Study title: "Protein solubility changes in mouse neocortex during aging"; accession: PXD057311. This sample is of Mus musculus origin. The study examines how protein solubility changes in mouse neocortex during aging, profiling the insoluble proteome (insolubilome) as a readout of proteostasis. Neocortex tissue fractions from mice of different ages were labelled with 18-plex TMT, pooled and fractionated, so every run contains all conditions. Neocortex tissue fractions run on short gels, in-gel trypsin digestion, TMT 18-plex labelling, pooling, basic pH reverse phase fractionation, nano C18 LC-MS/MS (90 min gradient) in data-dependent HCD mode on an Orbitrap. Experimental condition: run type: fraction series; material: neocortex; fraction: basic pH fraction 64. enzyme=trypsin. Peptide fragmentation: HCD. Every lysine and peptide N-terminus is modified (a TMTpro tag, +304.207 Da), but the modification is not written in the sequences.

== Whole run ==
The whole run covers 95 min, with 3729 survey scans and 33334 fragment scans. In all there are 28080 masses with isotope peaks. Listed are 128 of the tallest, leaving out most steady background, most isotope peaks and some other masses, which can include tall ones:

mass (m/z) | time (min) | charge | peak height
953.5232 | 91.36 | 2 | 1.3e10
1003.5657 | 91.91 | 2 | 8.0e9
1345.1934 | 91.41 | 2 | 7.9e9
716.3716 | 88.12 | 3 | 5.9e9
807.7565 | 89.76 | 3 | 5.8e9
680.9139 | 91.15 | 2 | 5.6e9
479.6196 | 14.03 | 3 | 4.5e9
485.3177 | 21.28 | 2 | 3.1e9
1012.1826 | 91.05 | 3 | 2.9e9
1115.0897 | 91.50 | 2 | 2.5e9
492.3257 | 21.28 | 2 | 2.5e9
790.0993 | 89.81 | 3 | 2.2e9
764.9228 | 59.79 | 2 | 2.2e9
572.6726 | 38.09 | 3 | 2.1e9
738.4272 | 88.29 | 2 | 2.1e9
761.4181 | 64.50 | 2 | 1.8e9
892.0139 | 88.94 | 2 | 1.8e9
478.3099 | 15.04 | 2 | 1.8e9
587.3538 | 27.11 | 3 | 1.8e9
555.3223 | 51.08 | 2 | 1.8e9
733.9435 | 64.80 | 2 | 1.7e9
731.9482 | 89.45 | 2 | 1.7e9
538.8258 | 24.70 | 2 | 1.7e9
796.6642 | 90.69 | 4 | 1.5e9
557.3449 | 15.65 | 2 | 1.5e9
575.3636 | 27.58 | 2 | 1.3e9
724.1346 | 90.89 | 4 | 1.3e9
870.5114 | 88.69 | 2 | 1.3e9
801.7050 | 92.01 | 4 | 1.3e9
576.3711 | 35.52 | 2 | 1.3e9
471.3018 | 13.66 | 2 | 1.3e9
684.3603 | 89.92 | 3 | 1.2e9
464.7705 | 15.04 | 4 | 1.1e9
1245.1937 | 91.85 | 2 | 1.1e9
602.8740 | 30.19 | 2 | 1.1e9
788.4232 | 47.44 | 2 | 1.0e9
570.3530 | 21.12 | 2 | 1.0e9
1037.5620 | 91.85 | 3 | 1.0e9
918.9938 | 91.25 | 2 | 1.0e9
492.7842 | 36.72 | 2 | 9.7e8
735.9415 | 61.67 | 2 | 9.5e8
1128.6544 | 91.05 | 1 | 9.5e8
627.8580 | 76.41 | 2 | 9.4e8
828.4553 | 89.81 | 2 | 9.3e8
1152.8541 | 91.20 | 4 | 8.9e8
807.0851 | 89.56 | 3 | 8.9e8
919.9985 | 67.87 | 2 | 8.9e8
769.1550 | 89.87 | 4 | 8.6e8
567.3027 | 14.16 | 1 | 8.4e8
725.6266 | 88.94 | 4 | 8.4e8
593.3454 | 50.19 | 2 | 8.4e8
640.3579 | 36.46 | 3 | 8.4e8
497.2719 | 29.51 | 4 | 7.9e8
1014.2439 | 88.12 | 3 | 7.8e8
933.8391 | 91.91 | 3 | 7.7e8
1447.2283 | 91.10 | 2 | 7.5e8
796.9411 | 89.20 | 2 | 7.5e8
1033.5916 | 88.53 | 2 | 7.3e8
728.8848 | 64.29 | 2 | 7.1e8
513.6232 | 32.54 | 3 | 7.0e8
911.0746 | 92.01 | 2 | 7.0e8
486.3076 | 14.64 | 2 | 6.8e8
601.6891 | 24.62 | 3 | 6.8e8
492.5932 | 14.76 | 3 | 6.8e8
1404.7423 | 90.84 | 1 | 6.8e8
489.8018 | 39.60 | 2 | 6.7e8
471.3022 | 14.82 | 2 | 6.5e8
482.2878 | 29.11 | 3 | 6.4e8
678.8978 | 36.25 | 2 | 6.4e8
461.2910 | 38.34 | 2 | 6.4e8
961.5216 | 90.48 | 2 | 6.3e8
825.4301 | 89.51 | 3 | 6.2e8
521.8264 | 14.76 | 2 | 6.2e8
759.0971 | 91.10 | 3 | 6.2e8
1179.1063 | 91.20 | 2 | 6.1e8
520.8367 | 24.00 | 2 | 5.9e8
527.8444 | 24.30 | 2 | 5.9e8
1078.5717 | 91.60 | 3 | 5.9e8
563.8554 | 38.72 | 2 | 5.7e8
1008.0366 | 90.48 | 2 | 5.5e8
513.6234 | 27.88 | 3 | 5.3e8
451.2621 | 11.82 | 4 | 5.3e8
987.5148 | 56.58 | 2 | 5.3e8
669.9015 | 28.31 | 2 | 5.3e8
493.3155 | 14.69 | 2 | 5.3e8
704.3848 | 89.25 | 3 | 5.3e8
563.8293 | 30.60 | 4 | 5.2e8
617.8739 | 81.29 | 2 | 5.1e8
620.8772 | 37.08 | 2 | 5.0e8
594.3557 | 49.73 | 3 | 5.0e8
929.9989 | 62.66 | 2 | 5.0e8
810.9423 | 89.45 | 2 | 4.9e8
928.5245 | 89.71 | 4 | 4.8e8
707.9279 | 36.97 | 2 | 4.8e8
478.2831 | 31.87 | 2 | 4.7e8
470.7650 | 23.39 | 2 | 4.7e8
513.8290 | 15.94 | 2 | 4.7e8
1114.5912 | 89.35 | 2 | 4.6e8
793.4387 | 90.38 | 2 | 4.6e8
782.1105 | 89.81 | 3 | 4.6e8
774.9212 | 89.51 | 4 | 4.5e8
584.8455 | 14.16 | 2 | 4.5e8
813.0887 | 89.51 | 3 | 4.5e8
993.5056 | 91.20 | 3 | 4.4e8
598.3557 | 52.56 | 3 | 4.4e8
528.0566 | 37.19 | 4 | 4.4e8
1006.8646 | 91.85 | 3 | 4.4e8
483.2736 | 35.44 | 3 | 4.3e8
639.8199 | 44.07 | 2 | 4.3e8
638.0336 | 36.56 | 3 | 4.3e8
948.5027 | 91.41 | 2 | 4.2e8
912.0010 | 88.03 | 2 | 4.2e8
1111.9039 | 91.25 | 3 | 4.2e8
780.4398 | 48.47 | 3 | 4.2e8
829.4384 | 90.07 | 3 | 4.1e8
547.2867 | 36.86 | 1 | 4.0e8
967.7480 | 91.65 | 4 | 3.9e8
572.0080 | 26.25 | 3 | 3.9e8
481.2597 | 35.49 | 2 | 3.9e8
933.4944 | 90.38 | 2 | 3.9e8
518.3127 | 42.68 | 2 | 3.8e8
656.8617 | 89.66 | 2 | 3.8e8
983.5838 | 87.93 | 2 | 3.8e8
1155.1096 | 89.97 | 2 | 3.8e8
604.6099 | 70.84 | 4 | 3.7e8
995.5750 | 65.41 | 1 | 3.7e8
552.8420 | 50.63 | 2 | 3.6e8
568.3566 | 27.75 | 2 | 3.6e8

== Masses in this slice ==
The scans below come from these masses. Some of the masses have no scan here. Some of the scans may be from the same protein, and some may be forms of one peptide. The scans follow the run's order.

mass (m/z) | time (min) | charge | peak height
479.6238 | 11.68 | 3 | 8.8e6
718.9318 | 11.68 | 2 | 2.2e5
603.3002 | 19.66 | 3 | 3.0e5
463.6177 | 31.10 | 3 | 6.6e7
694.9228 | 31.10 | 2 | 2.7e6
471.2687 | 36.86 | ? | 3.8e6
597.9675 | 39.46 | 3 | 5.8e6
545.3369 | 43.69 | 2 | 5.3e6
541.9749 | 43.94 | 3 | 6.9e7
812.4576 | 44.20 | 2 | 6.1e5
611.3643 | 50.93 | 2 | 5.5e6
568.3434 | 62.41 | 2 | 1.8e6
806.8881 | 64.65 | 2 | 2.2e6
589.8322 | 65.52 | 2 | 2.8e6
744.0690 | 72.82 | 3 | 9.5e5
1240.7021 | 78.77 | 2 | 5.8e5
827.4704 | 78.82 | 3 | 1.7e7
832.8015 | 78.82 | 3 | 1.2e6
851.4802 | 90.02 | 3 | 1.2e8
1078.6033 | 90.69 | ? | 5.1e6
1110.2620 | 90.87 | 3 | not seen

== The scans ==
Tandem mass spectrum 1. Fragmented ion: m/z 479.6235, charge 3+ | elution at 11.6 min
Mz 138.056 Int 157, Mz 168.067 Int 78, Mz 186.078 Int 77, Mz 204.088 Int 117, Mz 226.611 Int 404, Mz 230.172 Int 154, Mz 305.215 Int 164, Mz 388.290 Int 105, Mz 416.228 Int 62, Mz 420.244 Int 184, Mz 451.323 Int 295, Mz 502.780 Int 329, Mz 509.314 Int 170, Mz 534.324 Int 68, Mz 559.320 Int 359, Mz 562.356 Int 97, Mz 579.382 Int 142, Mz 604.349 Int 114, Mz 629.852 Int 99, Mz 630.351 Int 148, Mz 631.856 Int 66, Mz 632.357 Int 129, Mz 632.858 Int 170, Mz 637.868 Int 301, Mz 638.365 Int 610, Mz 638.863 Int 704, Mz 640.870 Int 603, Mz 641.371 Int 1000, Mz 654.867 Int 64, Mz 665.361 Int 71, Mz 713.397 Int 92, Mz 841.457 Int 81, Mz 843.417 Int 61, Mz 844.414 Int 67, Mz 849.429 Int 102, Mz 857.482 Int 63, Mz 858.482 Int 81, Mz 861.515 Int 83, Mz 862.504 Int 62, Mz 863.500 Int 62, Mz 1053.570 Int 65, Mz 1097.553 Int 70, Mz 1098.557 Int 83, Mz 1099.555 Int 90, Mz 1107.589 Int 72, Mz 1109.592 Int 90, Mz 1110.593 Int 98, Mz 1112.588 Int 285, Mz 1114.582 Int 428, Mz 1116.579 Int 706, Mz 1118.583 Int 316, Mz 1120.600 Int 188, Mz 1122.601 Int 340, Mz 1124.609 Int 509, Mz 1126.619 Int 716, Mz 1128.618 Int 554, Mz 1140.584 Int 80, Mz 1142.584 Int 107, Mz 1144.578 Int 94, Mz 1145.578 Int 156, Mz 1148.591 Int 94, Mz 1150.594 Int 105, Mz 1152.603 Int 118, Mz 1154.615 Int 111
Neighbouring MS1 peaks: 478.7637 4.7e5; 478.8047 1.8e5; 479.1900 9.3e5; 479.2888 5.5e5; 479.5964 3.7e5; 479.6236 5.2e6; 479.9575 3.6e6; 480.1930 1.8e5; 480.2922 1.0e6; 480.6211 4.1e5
Peak labels: y1 +K at 451.323, y2 +Q at 579.382, y5 +PGQ at 861.515, y6^2+ +R at 509.314, b1 +D at 420.244, b5 at 858.482, y2-17 at 562.356, b2-17 at 559.320, b4-17 at 713.397, b5-17 at 841.457, whole tag at 305.215
Candidates:
* DRPGQQK (90%)
Source protein: Ncbp2 antisense 2 (head to head) (Ncbp2as2, A0A0J9YTR2)

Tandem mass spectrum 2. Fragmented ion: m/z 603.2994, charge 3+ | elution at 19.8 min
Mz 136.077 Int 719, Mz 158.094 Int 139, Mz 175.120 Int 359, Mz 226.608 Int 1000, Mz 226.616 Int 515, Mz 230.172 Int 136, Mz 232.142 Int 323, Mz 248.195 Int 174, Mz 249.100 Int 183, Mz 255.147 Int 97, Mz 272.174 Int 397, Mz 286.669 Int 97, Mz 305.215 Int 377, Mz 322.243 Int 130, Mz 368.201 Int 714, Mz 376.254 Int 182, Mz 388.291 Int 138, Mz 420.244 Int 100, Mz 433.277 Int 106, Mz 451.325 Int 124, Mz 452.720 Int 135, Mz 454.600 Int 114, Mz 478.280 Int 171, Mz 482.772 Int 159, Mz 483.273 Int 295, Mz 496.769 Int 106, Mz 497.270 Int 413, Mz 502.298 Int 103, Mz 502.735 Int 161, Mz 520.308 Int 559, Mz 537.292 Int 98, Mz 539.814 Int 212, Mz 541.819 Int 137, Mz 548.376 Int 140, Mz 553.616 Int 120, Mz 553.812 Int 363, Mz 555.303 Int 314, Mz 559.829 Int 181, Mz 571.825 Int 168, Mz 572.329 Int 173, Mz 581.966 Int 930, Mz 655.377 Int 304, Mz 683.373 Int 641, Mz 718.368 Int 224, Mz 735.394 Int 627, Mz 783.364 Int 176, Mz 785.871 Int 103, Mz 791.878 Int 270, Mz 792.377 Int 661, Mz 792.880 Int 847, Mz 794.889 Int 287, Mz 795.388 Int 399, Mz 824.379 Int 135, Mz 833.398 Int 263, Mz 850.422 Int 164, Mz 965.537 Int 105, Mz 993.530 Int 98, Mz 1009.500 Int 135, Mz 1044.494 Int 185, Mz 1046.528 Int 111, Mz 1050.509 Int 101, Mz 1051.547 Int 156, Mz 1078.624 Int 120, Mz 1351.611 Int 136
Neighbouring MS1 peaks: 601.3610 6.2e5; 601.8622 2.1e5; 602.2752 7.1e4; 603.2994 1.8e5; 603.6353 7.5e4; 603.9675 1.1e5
Peak labels: y1 +R at 175.120, y2 +P at 272.174, y5 +GSR at 572.329, y5^2+ at 286.669, y6 +Y at 735.394, y6^2+ at 368.201, y7 +D at 850.422, b1 +A at 376.254, b2 +G at 433.277, b3 +S at 520.308, b4 +Y at 683.373, y1-17 at 158.094, y2-17 at 255.147, y5-17 at 555.303, y6-17 at 718.368, y7-17 at 833.398, b3-18 at 502.298, b7-64 at 1009.500, a4 at 655.377, precursor-64^3+ at 581.966, Imm-Y at 136.077, whole tag at 305.215
Candidates:
* AGSYM(ox)QDYGSRPR (99%)
Source protein: Isoform A of Huntingtin-associated protein 1 (Hap1, O35668-2) (or a close relative)

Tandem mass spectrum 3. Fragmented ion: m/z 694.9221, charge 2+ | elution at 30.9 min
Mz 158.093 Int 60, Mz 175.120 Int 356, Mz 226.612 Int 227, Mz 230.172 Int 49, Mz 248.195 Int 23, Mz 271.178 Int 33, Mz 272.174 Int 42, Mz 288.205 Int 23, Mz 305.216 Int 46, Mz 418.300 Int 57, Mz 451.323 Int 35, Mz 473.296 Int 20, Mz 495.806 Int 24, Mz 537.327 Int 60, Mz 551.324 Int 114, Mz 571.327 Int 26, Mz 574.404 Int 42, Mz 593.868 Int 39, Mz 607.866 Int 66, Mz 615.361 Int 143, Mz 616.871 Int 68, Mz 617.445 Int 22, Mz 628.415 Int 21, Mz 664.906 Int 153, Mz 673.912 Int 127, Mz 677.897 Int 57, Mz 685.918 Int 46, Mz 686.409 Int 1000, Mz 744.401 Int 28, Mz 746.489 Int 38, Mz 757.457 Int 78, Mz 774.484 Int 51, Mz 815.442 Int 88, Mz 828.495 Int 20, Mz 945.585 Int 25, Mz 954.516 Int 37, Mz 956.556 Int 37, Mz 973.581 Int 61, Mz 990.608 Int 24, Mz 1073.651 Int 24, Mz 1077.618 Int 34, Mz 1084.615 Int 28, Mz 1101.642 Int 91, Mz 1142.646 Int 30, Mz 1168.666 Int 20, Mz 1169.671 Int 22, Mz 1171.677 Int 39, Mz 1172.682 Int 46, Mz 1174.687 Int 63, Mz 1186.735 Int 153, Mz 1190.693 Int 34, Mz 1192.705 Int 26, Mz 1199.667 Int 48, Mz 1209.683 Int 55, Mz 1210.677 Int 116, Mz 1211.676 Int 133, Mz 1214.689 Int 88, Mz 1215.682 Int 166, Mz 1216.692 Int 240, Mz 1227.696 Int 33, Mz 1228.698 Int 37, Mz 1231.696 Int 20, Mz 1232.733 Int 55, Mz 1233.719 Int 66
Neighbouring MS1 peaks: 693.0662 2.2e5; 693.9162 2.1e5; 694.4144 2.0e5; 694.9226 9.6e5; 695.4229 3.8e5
Peak labels: y1 +R at 175.120, y2 +L at 288.205, y5 +AQQ at 615.361, y6 +E at 744.401, y7 +A at 815.442, b1 +L at 418.300, b2 +R at 574.404, b4 +AE at 774.484, b6 +AQ at 973.581, b7 +Q at 1101.642, b7^2+ at 551.324, b8^2+ +L at 607.866, y1-17 at 158.093, y2-17 at 271.178, y8-17 at 954.516, b3-17 at 628.415, b4-17 at 757.457, b5-17 at 828.495, b6-17 at 956.556, b7-17 at 1084.615, a3 at 617.445, a4 at 746.489, a6 at 945.585, a7 at 1073.651, precursor-18^2+ at 685.918, precursor-17^2+ at 686.409, whole tag at 305.216
Candidates:
* LRAEAQQLR (99%)
Source protein: Hsp90 co-chaperone Cdc37 (Cdc37, Q61081)

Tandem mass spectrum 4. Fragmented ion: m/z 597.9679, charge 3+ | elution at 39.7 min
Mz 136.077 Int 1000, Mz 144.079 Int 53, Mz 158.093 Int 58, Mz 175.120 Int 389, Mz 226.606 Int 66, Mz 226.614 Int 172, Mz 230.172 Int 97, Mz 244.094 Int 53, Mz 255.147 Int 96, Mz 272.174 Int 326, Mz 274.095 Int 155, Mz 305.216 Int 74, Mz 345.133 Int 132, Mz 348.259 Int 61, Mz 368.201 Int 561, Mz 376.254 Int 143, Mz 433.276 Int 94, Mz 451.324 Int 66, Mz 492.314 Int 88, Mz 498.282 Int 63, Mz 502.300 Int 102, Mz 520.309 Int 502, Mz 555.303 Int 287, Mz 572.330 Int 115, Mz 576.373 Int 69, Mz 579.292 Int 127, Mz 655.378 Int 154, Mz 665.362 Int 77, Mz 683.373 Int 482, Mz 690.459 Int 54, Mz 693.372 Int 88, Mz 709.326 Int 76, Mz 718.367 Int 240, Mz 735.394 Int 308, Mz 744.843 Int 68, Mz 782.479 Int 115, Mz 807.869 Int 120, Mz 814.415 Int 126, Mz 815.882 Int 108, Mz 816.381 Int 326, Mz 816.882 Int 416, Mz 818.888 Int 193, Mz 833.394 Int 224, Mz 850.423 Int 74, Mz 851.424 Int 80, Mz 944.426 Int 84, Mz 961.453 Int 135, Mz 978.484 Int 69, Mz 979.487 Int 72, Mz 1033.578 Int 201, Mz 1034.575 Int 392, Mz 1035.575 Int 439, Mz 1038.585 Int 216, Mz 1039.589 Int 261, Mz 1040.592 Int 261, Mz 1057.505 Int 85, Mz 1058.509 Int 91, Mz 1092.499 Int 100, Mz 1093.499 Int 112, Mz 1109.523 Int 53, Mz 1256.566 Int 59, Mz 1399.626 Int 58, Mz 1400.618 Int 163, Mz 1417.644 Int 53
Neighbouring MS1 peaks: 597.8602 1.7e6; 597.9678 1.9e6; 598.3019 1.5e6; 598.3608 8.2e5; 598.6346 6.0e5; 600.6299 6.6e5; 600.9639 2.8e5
Compared with scan 2, the neutral mass is about 15.99 Da lighter. Recurring here: that scan's b3, b4, y1, y2, y5, y6, y6^2+ and y7.
Peak labels: y1 +R at 175.120, y2 +P at 272.174, y5 +GSR at 572.330, y6 +Y at 735.394, y6^2+ at 368.201, y7 +D at 850.423, y8 +Q at 978.484, y9 +M at 1109.523, b1 +A at 376.254, b2 +G at 433.276, b3 +S at 520.309, b4 +Y at 683.373, b5 +M at 814.415, b7 +QD at 1057.505, y1-17 at 158.093, y2-17 at 255.147, y4-17 at 498.282, y5-17 at 555.303, y6-17 at 718.367, y7-17 at 833.394, y8-17 at 961.453, y9-17 at 1092.499, y12-17 at 1399.626, b3-18 at 502.300, b4-18 at 665.362, a1 at 348.259, a3 at 492.314, a4 at 655.378, int. QD at 244.094, Imm-Y at 136.077, whole tag at 305.216, y7 isotope at 851.424, y8 isotope at 979.487, b7 isotope at 1058.509, y9-17 isotope at 1093.499
Candidates:
* AGSYMQDYGSRPR (99%)
Source protein: Isoform A of Huntingtin-associated protein 1 (Hap1, O35668-2) (or a close relative)

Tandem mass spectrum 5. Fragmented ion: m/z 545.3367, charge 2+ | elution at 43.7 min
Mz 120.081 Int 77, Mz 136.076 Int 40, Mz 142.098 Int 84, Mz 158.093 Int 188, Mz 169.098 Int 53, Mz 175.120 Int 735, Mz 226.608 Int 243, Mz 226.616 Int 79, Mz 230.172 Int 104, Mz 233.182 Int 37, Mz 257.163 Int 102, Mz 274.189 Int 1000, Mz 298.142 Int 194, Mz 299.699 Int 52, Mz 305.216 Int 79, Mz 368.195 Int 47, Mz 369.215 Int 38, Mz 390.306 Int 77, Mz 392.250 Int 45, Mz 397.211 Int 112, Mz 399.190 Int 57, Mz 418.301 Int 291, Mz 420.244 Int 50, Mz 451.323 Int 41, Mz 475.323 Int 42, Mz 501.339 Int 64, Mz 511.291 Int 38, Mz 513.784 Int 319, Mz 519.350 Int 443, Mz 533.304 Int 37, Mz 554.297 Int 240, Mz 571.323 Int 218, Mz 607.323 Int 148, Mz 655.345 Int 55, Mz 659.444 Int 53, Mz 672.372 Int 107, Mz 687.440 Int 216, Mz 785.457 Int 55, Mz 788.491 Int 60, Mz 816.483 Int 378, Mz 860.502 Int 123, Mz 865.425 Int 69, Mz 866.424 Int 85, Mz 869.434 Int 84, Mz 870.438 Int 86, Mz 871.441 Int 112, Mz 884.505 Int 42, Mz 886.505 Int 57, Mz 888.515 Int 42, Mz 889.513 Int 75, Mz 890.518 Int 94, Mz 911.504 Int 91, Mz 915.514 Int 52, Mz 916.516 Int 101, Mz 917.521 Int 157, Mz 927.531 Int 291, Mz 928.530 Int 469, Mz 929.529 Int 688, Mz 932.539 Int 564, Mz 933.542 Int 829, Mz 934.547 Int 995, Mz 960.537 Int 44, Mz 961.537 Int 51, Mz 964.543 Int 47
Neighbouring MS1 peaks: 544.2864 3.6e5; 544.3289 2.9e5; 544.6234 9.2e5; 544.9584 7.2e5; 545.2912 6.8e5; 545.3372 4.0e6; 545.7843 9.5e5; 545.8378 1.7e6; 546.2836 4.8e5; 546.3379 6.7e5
Peak labels: y1 +R at 175.120, y2 +V at 274.189, y5 +PAE at 571.323, y6 +T at 672.372, b1 +L at 418.301, b2 +T at 519.350, b4 +PA at 687.440, b5 +E at 816.483, y1-17 at 158.093, y2-17 at 257.163, y5-17 at 554.297, y6-17 at 655.345, b2-18 at 501.339, a1 at 390.306, a4 at 659.444, a5 at 788.491, int. PAE at 298.142, int. PAEV at 397.211, int. TPAE at 399.190, whole tag at 305.216
Candidates:
* LTPAEVR (95%)
Source protein: Conserved oligomeric Golgi complex subunit 4 (Cog4, Q8R1U1)

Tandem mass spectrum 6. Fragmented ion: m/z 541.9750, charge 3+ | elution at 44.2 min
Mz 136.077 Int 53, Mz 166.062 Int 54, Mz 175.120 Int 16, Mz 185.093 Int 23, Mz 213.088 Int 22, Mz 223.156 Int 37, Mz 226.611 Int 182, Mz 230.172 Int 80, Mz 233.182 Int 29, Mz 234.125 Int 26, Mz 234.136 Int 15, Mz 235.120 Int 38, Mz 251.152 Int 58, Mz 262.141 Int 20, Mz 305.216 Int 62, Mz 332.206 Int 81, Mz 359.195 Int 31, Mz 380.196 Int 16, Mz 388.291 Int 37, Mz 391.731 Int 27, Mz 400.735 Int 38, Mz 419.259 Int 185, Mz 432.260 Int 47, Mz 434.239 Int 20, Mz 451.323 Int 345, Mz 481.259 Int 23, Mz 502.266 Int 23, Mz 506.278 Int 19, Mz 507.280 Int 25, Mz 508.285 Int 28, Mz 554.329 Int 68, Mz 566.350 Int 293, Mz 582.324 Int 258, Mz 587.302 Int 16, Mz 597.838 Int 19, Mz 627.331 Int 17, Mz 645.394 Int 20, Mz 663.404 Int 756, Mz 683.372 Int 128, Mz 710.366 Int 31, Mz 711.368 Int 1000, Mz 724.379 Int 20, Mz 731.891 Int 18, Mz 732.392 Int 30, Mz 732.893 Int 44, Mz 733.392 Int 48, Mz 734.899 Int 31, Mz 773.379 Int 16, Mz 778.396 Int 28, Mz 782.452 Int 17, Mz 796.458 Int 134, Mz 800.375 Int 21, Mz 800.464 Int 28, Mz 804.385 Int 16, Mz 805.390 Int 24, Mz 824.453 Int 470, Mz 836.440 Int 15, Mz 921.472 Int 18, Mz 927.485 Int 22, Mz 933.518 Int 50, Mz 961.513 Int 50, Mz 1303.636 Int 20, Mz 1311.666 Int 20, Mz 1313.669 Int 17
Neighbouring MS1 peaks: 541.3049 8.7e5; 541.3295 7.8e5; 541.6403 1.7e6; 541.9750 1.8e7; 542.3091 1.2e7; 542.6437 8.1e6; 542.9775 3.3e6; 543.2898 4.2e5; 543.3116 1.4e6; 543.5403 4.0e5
Peak labels: y1 +K at 451.323, y2 +D at 566.350, y3 +P at 663.404, y3^2+ at 332.206, y4 +H at 800.464, y4^2+ at 400.735, b1 +N at 419.259, b2 +Y at 582.324, b3 +E at 711.368, b4 +L at 824.453, b5 +H at 961.513, b5^2+ at 481.259, b7^2+ +PD at 587.302, y3-18 at 645.394, y4-18 at 782.452, y4-18^2+ at 391.731, a2 at 554.329, a3 at 683.372, a4 at 796.458, a5 at 933.518, int. PD-28 at 185.093, int. PD at 213.088, int. LH-28 at 223.156, int. HP at 235.120, int. LH at 251.152, int. ELH at 380.196, Imm-Y at 136.077, whole tag at 305.216
Candidates:
* NYELHPDK (99%)
Source protein: Cathepsin D (Ctsd, P18242)

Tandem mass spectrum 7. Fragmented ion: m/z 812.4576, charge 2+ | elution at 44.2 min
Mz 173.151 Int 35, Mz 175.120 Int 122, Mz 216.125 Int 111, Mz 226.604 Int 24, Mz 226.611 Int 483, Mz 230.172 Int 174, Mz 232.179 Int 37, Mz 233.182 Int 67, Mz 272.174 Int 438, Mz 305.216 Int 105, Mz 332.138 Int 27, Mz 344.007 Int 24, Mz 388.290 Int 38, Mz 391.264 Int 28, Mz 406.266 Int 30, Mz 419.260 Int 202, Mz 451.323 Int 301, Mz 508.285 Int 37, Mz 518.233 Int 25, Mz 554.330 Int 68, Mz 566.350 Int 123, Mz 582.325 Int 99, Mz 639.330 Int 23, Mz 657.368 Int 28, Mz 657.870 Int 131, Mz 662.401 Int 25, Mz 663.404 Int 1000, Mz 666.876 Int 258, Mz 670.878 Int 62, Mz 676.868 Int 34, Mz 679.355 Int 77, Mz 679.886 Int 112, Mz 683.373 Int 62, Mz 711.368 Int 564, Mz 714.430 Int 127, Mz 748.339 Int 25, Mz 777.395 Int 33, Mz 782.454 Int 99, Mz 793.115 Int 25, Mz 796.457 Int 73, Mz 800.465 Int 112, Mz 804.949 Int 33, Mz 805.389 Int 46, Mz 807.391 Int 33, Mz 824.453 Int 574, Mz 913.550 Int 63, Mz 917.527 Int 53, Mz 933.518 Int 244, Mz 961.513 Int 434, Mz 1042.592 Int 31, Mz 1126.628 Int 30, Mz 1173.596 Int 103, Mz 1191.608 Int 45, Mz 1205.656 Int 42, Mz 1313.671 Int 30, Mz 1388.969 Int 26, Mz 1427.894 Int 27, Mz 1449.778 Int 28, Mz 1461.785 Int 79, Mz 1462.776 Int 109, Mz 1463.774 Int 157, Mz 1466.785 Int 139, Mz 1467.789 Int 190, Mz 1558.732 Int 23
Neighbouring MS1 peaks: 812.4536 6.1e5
Same neutral mass as scan 6, at another charge and at about the same time. Recurring here: scan 6's b2, b3, b4, b5, y1, y2, y3 and y4.
Peak labels: y1 +K at 451.323, y2 +D at 566.350, y3 +P at 663.404, y4 +H at 800.465, y5 +L at 913.550, y6 +E at 1042.592, y7 +Y at 1205.656, b1 +N at 419.260, b2 +Y at 582.325, b3 +E at 711.368, b4 +L at 824.453, b5 +H at 961.513, b7 +PD at 1173.596, y4-18 at 782.454, a1 at 391.264, a2 at 554.330, a3 at 683.373, a4 at 796.457, a5 at 933.518, whole tag at 305.216
Candidates:
* NYELHPDK (99%)
Source protein: Cathepsin D (Ctsd, P18242)

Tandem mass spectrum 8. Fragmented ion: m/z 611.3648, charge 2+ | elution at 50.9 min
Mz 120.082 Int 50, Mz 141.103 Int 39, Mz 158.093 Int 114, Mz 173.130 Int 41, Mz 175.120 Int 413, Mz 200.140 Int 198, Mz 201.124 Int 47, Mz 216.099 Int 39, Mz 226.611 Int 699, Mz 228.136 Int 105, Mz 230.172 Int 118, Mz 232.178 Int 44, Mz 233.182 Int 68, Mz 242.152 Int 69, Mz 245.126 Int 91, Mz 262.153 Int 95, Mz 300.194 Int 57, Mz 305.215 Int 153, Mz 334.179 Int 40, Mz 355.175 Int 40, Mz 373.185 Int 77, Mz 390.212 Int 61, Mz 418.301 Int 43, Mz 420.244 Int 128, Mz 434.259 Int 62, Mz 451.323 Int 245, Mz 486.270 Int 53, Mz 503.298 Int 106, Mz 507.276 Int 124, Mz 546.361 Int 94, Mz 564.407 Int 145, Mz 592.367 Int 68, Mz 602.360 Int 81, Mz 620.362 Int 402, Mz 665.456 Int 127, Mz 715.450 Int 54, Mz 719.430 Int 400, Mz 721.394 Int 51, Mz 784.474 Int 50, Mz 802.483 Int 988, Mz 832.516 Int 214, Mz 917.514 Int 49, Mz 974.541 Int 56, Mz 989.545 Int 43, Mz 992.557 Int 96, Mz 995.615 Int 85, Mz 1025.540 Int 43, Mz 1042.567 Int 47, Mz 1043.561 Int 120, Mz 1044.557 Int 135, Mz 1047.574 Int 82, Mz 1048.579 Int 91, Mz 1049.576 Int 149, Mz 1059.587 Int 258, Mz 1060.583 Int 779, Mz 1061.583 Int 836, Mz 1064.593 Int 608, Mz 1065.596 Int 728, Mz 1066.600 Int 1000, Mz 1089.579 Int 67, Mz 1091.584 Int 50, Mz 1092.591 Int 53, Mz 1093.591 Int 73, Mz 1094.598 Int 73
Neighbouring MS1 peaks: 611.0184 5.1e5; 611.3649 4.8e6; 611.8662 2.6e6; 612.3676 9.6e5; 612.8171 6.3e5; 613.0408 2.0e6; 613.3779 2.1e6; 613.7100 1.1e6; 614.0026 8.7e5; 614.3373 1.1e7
Peak labels: y1 +R at 175.120, y2 +S at 262.153, y3 +Q at 390.212, y4 +L at 503.298, y5 +V at 602.360, y6 +L at 715.450, y7 +S at 802.483, b1 +D at 420.244, b2 +S at 507.276, b3 +L at 620.362, b4 +V at 719.430, b5 +L at 832.516, y1-17 at 158.093, y2-17 at 245.126, y3-17 at 373.185, y4-17 at 486.270, y7-18 at 784.474, a3 at 592.367, int. SLV at 300.194, whole tag at 305.215
Candidates:
* DSLVLQSR (99%)
Source protein: Probable cytosolic iron-sulfur protein assembly protein CIAO1 (Ciao1, Q99KN2)

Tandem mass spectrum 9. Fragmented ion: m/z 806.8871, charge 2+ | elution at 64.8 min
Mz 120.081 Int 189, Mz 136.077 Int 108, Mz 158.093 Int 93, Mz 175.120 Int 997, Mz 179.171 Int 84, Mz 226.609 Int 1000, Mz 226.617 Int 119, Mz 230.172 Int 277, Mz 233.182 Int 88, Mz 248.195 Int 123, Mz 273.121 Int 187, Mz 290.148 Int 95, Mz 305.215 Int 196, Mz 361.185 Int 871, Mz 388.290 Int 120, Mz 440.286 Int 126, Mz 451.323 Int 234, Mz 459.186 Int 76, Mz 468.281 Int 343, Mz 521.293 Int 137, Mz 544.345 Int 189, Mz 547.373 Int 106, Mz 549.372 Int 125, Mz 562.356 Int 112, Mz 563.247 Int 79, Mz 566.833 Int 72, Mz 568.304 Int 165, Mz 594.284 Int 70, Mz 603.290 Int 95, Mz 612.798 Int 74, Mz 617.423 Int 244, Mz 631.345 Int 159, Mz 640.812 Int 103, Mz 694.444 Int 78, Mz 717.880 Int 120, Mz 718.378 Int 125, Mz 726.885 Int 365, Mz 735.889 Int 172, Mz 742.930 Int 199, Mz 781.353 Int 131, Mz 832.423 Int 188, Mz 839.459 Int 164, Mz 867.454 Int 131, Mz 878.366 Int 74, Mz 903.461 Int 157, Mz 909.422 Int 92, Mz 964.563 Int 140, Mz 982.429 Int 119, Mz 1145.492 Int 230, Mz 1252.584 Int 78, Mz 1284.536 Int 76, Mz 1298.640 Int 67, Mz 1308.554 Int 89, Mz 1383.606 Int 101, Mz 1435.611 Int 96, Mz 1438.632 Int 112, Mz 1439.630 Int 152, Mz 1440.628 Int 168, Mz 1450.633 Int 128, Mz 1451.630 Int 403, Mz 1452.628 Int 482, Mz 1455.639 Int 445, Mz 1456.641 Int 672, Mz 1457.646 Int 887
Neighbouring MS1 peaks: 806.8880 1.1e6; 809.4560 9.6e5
Peak labels: y1 +R at 175.120, y2 +D at 290.148, y3 +A at 361.185, y5 +SD at 563.247, y7 +AF at 781.353, y9 +SN at 982.429, y10 +Y at 1145.492, b1 +Y at 468.281, b2 +Y at 631.345, b3 +S at 718.378, b4 +N at 832.423, b5 +A at 903.461, b8 +FSD at 1252.584, y1-17 at 158.093, y2-17 at 273.121, y4-17 at 459.186, y8-17 at 878.366, a1 at 440.286, Imm-F at 120.081, Imm-Y at 136.077, whole tag at 305.215
Candidates:
* YYSNAFSDADR (99%)
Source protein: Polyphosphoinositide phosphatase (Fig4, Q91WF7)

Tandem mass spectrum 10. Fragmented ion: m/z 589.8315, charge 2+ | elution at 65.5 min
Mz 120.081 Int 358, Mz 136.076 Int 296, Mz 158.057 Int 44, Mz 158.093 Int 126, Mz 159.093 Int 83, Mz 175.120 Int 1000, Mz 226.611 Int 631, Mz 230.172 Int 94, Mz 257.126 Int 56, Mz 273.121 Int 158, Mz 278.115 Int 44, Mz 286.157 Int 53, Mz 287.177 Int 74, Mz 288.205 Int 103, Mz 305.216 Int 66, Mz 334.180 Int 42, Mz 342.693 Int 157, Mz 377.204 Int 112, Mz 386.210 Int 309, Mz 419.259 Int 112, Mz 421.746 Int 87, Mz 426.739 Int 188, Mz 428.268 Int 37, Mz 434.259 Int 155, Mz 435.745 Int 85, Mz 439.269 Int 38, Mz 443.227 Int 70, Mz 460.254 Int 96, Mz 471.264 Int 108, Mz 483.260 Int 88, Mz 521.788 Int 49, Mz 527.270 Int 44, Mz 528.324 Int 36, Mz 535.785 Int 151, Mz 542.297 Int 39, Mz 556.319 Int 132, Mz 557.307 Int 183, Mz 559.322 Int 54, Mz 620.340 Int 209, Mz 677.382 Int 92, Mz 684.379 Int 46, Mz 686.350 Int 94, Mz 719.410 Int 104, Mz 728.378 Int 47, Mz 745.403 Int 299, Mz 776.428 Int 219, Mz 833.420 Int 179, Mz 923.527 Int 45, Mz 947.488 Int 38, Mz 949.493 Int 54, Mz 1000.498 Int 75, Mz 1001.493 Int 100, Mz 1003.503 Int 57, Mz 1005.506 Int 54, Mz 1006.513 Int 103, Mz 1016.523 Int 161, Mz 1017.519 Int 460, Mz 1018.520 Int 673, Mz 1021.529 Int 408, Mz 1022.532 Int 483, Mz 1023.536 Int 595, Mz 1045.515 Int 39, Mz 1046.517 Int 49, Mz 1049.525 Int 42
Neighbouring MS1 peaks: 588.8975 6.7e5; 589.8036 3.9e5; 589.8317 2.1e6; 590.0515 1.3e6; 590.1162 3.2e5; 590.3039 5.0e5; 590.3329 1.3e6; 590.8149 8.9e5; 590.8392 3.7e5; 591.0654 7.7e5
Peak labels: y1 +R at 175.120, y4 +GID at 460.254, y5 +V at 559.322, y6 +W at 745.403, b1 +E at 434.259, b2 +W at 620.340, b3 +V at 719.410, b4 +G at 776.428, y1-17 at 158.093, y2-17 at 273.121, y3-17 at 386.210, y4-17 at 443.227, y5-17 at 542.297, y6-17 at 728.378, Imm-W at 159.093, whole tag at 305.216
Candidates:
* EWVGIDR (99%)
Source protein: Ribosomal RNA processing protein 1 homolog A (Rrp1, P56183)

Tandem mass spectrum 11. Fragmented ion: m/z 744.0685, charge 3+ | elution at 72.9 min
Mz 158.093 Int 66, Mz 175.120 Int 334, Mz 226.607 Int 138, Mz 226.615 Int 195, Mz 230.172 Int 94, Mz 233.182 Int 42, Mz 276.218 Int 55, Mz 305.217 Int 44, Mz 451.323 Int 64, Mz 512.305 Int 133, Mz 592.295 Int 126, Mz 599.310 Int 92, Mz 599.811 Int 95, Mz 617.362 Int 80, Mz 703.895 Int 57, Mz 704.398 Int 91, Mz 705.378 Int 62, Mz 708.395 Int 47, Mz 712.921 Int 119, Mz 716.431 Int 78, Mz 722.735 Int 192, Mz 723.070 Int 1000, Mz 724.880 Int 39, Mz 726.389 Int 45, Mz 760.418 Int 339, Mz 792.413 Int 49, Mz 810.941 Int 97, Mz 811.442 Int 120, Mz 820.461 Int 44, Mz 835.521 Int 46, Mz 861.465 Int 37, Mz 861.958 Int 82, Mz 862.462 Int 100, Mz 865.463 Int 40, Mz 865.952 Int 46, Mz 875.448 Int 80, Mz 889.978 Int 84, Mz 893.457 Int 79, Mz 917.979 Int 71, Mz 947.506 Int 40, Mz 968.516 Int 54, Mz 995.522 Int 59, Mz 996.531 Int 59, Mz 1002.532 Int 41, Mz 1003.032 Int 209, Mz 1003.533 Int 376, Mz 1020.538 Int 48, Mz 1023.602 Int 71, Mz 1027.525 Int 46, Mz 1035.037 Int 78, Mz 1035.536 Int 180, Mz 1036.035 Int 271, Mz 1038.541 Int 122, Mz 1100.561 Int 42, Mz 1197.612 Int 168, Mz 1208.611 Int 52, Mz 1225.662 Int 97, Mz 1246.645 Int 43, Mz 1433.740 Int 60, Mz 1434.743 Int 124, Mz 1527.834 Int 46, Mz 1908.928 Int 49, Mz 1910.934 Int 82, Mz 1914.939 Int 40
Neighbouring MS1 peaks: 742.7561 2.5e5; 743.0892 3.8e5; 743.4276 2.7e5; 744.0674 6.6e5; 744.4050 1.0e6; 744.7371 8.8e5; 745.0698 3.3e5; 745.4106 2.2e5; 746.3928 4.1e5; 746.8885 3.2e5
Peak labels: y1 +R at 175.120, y7 at 760.418, y8 +D at 875.448, y10 +PQ at 1100.561, y11 +P at 1197.612, y11^2+ at 599.310, y15^2+ at 810.941, y16^2+ +T at 861.465, y17^2+ +G at 889.978, y1-17 at 158.093, y13-17 at 1433.740, b4-64 at 617.362, b5-64 at 716.431, b12-18^2+ at 792.413, precursor-64^3+ at 722.735, whole tag at 305.217, y11^2+ isotope at 599.811, y15^2+ isotope at 811.442
Candidates:
* M(ox)GTAVPRPPQDMGQLGVR (90%)
Source protein: Splicing factor 3B subunit 2 (Sf3b2, Q3UJB0)

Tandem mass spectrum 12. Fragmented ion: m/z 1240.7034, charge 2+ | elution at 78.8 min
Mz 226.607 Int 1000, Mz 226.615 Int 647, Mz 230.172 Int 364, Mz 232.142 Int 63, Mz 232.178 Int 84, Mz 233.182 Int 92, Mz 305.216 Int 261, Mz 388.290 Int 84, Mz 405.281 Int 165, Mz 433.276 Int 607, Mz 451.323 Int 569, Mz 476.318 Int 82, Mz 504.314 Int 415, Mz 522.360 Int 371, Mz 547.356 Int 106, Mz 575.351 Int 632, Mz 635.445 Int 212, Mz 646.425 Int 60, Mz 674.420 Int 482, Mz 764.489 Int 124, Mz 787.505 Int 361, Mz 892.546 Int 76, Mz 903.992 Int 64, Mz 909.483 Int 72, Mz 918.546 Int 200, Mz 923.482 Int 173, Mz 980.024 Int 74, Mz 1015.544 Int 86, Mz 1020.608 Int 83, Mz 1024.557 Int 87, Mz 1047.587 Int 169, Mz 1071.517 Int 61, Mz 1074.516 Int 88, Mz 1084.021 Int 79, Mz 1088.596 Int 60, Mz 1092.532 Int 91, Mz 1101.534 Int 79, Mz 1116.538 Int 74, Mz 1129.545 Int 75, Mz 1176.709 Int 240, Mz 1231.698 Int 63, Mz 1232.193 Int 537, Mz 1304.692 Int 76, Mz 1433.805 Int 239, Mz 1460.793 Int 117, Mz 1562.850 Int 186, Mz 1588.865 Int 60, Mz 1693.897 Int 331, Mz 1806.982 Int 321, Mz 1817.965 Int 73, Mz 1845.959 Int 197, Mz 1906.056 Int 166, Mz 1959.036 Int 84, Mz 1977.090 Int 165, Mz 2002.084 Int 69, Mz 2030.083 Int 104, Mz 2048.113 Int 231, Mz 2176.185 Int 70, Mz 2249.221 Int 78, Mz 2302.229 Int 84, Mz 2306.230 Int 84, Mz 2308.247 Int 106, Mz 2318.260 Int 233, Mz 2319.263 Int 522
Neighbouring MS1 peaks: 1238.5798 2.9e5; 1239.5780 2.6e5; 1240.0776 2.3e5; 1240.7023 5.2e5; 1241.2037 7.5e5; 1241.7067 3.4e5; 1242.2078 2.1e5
Peak labels: y1 +K at 451.323, y2 +A at 522.360, y3 +I at 635.445, y4 +E at 764.489, y5 +Q at 892.546, y6 +Q at 1020.608, y7 +R at 1176.709, y9 +QE at 1433.805, y10 +E at 1562.850, y11 +M at 1693.897, y12 +L at 1806.982, y12^2+ at 903.992, y13 +V at 1906.056, y14 +A at 1977.090, y15 +A at 2048.113, y15^2+ at 1024.557, b1 +Q at 433.276, b2 +A at 504.314, b3 +A at 575.351, b4 +V at 674.420, b5 +L at 787.505, b6 +M at 918.546, b7 +E at 1047.587, b9 +QE at 1304.692, b10 +R at 1460.793, b11 +Q at 1588.865, b13 +QE at 1845.959, b13^2+ at 923.482, b14 +I at 1959.036, b14^2+ at 980.024, b15 +A at 2030.083, b15^2+ at 1015.544, a1 at 405.281, a2 at 476.318, a3 at 547.356, a4 at 646.425, a13 at 1817.965, a15 at 2002.084, precursor-18^2+ at 1231.698, precursor-17^2+ at 1232.193, whole tag at 305.216
Candidates:
* QAAVLMEQERQQEIAK (99%)
Source protein: Splicing factor 3B subunit 2 (Sf3b2, Q3UJB0)

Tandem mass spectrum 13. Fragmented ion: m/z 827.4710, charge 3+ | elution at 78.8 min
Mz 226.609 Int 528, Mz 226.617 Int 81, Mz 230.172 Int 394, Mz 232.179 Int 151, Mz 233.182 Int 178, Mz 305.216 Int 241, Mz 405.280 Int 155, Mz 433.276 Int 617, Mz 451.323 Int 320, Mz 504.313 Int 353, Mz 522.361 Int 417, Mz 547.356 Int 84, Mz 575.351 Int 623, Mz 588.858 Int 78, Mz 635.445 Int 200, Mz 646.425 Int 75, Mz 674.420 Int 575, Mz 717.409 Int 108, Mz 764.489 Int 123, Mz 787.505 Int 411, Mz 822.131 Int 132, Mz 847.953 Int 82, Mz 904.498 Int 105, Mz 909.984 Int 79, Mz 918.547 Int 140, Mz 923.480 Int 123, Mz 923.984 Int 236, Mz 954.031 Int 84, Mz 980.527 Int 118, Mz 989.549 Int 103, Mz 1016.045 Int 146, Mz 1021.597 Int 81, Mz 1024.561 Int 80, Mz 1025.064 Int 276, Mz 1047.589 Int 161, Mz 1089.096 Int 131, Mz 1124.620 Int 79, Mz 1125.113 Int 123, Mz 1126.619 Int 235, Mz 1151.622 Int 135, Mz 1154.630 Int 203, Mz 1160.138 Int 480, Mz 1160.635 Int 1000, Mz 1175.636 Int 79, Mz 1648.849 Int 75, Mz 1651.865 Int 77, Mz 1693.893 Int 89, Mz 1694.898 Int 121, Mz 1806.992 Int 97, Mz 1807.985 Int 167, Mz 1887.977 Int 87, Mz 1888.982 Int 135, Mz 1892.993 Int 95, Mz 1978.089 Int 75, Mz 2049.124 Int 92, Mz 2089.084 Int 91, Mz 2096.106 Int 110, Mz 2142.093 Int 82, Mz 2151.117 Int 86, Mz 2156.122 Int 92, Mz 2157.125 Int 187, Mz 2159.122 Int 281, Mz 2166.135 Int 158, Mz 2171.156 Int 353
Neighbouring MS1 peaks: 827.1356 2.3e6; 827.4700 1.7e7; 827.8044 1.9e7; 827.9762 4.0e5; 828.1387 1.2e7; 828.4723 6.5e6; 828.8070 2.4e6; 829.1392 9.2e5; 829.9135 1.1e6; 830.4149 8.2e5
The same neutral mass as scan 12, in a different charge state and at about the same time. Recurring here: scan 12's b13^2+, y1, y2, y3, y4, y11, y12 and y15^2+.
Peak labels: y1 +K at 451.323, y2 +A at 522.361, y3 +I at 635.445, y4 +E at 764.489, y7^2+ +RQQ at 588.858, y9^2+ +QE at 717.409, y11 +ME at 1693.893, y12 +L at 1806.992, y15^2+ +AAV at 1024.561, b1 +Q at 433.276, b2 +A at 504.313, b3 +A at 575.351, b4 +V at 674.420, b5 +L at 787.505, b6 +M at 918.547, b7 +E at 1047.589, b13^2+ at 923.480, y14-17^2+ at 980.527, y15-17^2+ at 1016.045, a1 at 405.280, a3 at 547.356, a4 at 646.425, whole tag at 305.216, b13^2+ isotope at 923.984, y11 isotope at 1694.898, y12 isotope at 1807.985
Candidates:
* QAAVLMEQERQQEIAK (99%)
Source protein: Splicing factor 3B subunit 2 (Sf3b2, Q3UJB0)

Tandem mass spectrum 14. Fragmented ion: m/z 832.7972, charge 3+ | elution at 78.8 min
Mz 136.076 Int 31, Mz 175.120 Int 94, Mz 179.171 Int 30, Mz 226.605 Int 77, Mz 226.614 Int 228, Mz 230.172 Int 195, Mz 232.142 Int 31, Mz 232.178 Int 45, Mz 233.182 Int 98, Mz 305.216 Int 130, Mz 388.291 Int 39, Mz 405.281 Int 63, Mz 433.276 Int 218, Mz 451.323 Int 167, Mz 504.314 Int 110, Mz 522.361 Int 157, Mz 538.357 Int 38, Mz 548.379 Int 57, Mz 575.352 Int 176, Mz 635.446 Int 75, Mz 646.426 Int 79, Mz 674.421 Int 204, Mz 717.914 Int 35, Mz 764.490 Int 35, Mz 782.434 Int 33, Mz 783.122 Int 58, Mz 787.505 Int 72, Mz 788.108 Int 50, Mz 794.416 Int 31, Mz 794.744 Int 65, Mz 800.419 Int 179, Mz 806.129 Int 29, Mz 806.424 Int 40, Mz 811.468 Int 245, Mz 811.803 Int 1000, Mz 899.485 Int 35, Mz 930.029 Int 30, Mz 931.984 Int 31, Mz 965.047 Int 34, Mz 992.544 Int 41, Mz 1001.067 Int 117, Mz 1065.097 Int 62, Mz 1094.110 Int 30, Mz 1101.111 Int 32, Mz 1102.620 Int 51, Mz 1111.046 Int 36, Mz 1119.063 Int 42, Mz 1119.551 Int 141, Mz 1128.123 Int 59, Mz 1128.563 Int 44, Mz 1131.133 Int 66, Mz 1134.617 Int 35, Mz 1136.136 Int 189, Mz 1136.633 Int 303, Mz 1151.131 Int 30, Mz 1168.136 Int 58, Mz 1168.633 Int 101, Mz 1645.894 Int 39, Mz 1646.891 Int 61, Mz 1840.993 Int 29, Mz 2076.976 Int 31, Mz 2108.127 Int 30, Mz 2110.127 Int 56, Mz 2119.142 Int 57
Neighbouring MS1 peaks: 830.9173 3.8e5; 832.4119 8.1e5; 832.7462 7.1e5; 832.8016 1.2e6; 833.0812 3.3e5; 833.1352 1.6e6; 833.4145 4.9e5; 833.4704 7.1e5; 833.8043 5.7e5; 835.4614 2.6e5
Against scan 12, this peptide measures about 15.98 Da heavier. The peaks in common include scan 12's b2, b3, b4, b5, y1, y2, y3 and y4.
Peak labels: y1 +K at 451.323, y2 +A at 522.361, y3 +I at 635.446, y4 +E at 764.490, b1 +Q at 433.276, b2 +A at 504.314, b3 +A at 575.352, b4 +V at 674.421, b5 +L at 787.505, y11-64 at 1645.894, b11-17^2+ at 794.416, a1 at 405.281, a4 at 646.426, precursor-64^3+ at 811.468, whole tag at 305.216, y11-64 isotope at 1646.891
Candidates:
* QAAVLM(ox)EQERQQEIAK (90%)
Source protein: Splicing factor 3B subunit 2 (Sf3b2, Q3UJB0)

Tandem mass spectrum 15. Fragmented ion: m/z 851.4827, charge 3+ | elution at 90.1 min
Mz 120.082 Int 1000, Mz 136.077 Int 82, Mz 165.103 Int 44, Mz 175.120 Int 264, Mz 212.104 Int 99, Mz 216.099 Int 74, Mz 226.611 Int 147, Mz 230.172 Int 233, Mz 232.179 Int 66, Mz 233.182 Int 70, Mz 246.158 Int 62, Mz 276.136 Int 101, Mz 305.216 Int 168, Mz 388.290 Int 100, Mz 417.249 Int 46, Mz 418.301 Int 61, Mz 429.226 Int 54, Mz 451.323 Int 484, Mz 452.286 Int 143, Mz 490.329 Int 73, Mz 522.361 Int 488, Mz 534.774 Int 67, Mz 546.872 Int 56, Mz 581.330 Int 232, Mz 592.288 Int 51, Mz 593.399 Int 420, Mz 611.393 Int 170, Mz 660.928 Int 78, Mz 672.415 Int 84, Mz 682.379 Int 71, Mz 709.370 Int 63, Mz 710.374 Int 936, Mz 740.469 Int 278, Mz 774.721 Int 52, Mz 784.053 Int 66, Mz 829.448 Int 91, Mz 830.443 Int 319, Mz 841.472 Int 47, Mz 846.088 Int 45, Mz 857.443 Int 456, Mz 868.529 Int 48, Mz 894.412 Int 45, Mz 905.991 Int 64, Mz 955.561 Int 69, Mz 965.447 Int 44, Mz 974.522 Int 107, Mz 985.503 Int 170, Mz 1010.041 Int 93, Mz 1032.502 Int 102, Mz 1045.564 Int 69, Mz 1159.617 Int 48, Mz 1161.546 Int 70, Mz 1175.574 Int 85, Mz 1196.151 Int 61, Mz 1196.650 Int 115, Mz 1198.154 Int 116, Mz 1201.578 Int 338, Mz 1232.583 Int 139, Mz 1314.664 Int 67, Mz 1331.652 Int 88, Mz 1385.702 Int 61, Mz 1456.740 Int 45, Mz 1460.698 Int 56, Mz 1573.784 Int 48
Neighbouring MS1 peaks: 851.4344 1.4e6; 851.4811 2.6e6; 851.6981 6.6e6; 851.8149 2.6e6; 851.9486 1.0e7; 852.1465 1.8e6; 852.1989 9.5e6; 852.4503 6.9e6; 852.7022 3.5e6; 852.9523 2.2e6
Peak labels: y1 +R at 175.120, y3 +LE at 417.249, y7 at 830.443, y9 +SD at 1032.502, y10 +E at 1161.546, y11 +A at 1232.583, y12 +V at 1331.652, y13 +E at 1460.698, y14 +L at 1573.784, b1 +L at 418.301, b3^2+ +KE at 490.329, b4^2+ +L at 546.872, b5^2+ +E at 611.393, b6^2+ +V at 660.928, whole tag at 305.216
Candidates:
* LKELEVAESDGQVELER (99%)
Source protein: Hsp90 co-chaperone Cdc37 (Cdc37, Q61081)

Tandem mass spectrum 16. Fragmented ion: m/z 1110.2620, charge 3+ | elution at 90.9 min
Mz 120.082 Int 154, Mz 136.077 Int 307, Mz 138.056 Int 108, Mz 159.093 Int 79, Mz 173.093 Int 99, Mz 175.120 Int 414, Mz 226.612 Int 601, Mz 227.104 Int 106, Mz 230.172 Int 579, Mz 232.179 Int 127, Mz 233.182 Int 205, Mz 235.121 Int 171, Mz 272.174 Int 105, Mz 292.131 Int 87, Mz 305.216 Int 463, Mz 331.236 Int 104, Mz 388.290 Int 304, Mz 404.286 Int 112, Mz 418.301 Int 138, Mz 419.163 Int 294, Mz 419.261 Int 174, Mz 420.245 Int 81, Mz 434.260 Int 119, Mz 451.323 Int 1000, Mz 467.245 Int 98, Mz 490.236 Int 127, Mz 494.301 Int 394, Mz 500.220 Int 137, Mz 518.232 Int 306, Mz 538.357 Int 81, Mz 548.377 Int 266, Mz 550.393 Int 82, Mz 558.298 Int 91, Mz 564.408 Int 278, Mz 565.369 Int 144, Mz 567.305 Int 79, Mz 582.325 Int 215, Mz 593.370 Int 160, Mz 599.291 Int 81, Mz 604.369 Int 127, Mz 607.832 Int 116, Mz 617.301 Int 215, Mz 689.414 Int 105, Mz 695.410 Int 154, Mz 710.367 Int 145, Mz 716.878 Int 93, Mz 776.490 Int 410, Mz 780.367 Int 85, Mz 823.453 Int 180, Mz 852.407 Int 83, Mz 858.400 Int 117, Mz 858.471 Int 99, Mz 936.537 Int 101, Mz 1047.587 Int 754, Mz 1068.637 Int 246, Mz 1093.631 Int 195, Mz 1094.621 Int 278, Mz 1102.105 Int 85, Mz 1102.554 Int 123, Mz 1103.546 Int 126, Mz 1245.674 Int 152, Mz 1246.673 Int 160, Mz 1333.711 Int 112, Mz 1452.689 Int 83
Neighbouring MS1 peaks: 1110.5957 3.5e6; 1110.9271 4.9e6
Peak labels: y1 +K at 451.323, y2 +L at 564.408, y4 +PD at 776.490, y8 at 1245.674, b1 +N at 419.261, b2 +Y at 582.325, b3 +I at 695.410, b4 +Y at 858.471, b6 +ED at 1102.554, Imm-Y at 136.077, whole tag at 305.216, y8 isotope at 1246.673
Candidates:
* NYIYEDAYDKLSPENEPDLK (90%)
Source protein: Ubiquitin-protein ligase E3C (Ube3c, Q80U95)

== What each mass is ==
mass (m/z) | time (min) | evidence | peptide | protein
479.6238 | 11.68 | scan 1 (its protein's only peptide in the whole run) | DRPGQQK | Ncbp2as2 (rests on one peptide)
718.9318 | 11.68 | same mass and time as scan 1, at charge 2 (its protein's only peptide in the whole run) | DRPGQQK | Ncbp2as2 (rests on one peptide)
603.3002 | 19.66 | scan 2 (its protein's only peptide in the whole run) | AGSYM(ox)QDYGSRPR | Hap1 (or a close relative) (rests on one peptide)
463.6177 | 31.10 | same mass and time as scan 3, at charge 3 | LRAEAQQLR | Cdc37
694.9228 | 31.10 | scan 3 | LRAEAQQLR | Cdc37
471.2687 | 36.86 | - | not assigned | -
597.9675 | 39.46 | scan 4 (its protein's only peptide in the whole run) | AGSYMQDYGSRPR | Hap1 (or a close relative) (rests on one peptide)
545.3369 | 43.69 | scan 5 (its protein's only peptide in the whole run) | LTPAEVR | Cog4 (rests on one peptide)
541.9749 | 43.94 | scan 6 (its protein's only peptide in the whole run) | NYELHPDK | Ctsd (rests on one peptide)
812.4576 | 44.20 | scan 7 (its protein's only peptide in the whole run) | NYELHPDK | Ctsd (rests on one peptide)
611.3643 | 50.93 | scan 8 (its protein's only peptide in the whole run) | DSLVLQSR | Ciao1 (rests on one peptide)
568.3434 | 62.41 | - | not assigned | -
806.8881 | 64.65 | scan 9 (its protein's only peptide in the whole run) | YYSNAFSDADR | Fig4 (rests on one peptide)
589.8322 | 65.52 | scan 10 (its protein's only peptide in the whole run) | EWVGIDR | Rrp1 (rests on one peptide)
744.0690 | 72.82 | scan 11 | M(ox)GTAVPRPPQDMGQLGVR | Sf3b2
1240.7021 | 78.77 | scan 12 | QAAVLMEQERQQEIAK | Sf3b2
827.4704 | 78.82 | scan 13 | QAAVLMEQERQQEIAK | Sf3b2
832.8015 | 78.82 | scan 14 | QAAVLM(ox)EQERQQEIAK | Sf3b2
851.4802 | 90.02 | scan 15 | LKELEVAESDGQVELER | Cdc37
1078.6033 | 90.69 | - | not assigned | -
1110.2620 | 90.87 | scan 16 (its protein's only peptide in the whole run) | NYIYEDAYDKLSPENEPDLK | Ube3c (rests on one peptide)

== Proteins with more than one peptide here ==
- Scans 3 and 15: 2 peptides of Hsp90 co-chaperone Cdc37 (Cdc37, Q61081). These scans cover residues 68-93 of its 379 residues.
- Scans 11, 12, 13 and 14: 2 peptides of Splicing factor 3B subunit 2 (Sf3b2, Q3UJB0). These scans cover residues 166-199 of its 878 residues.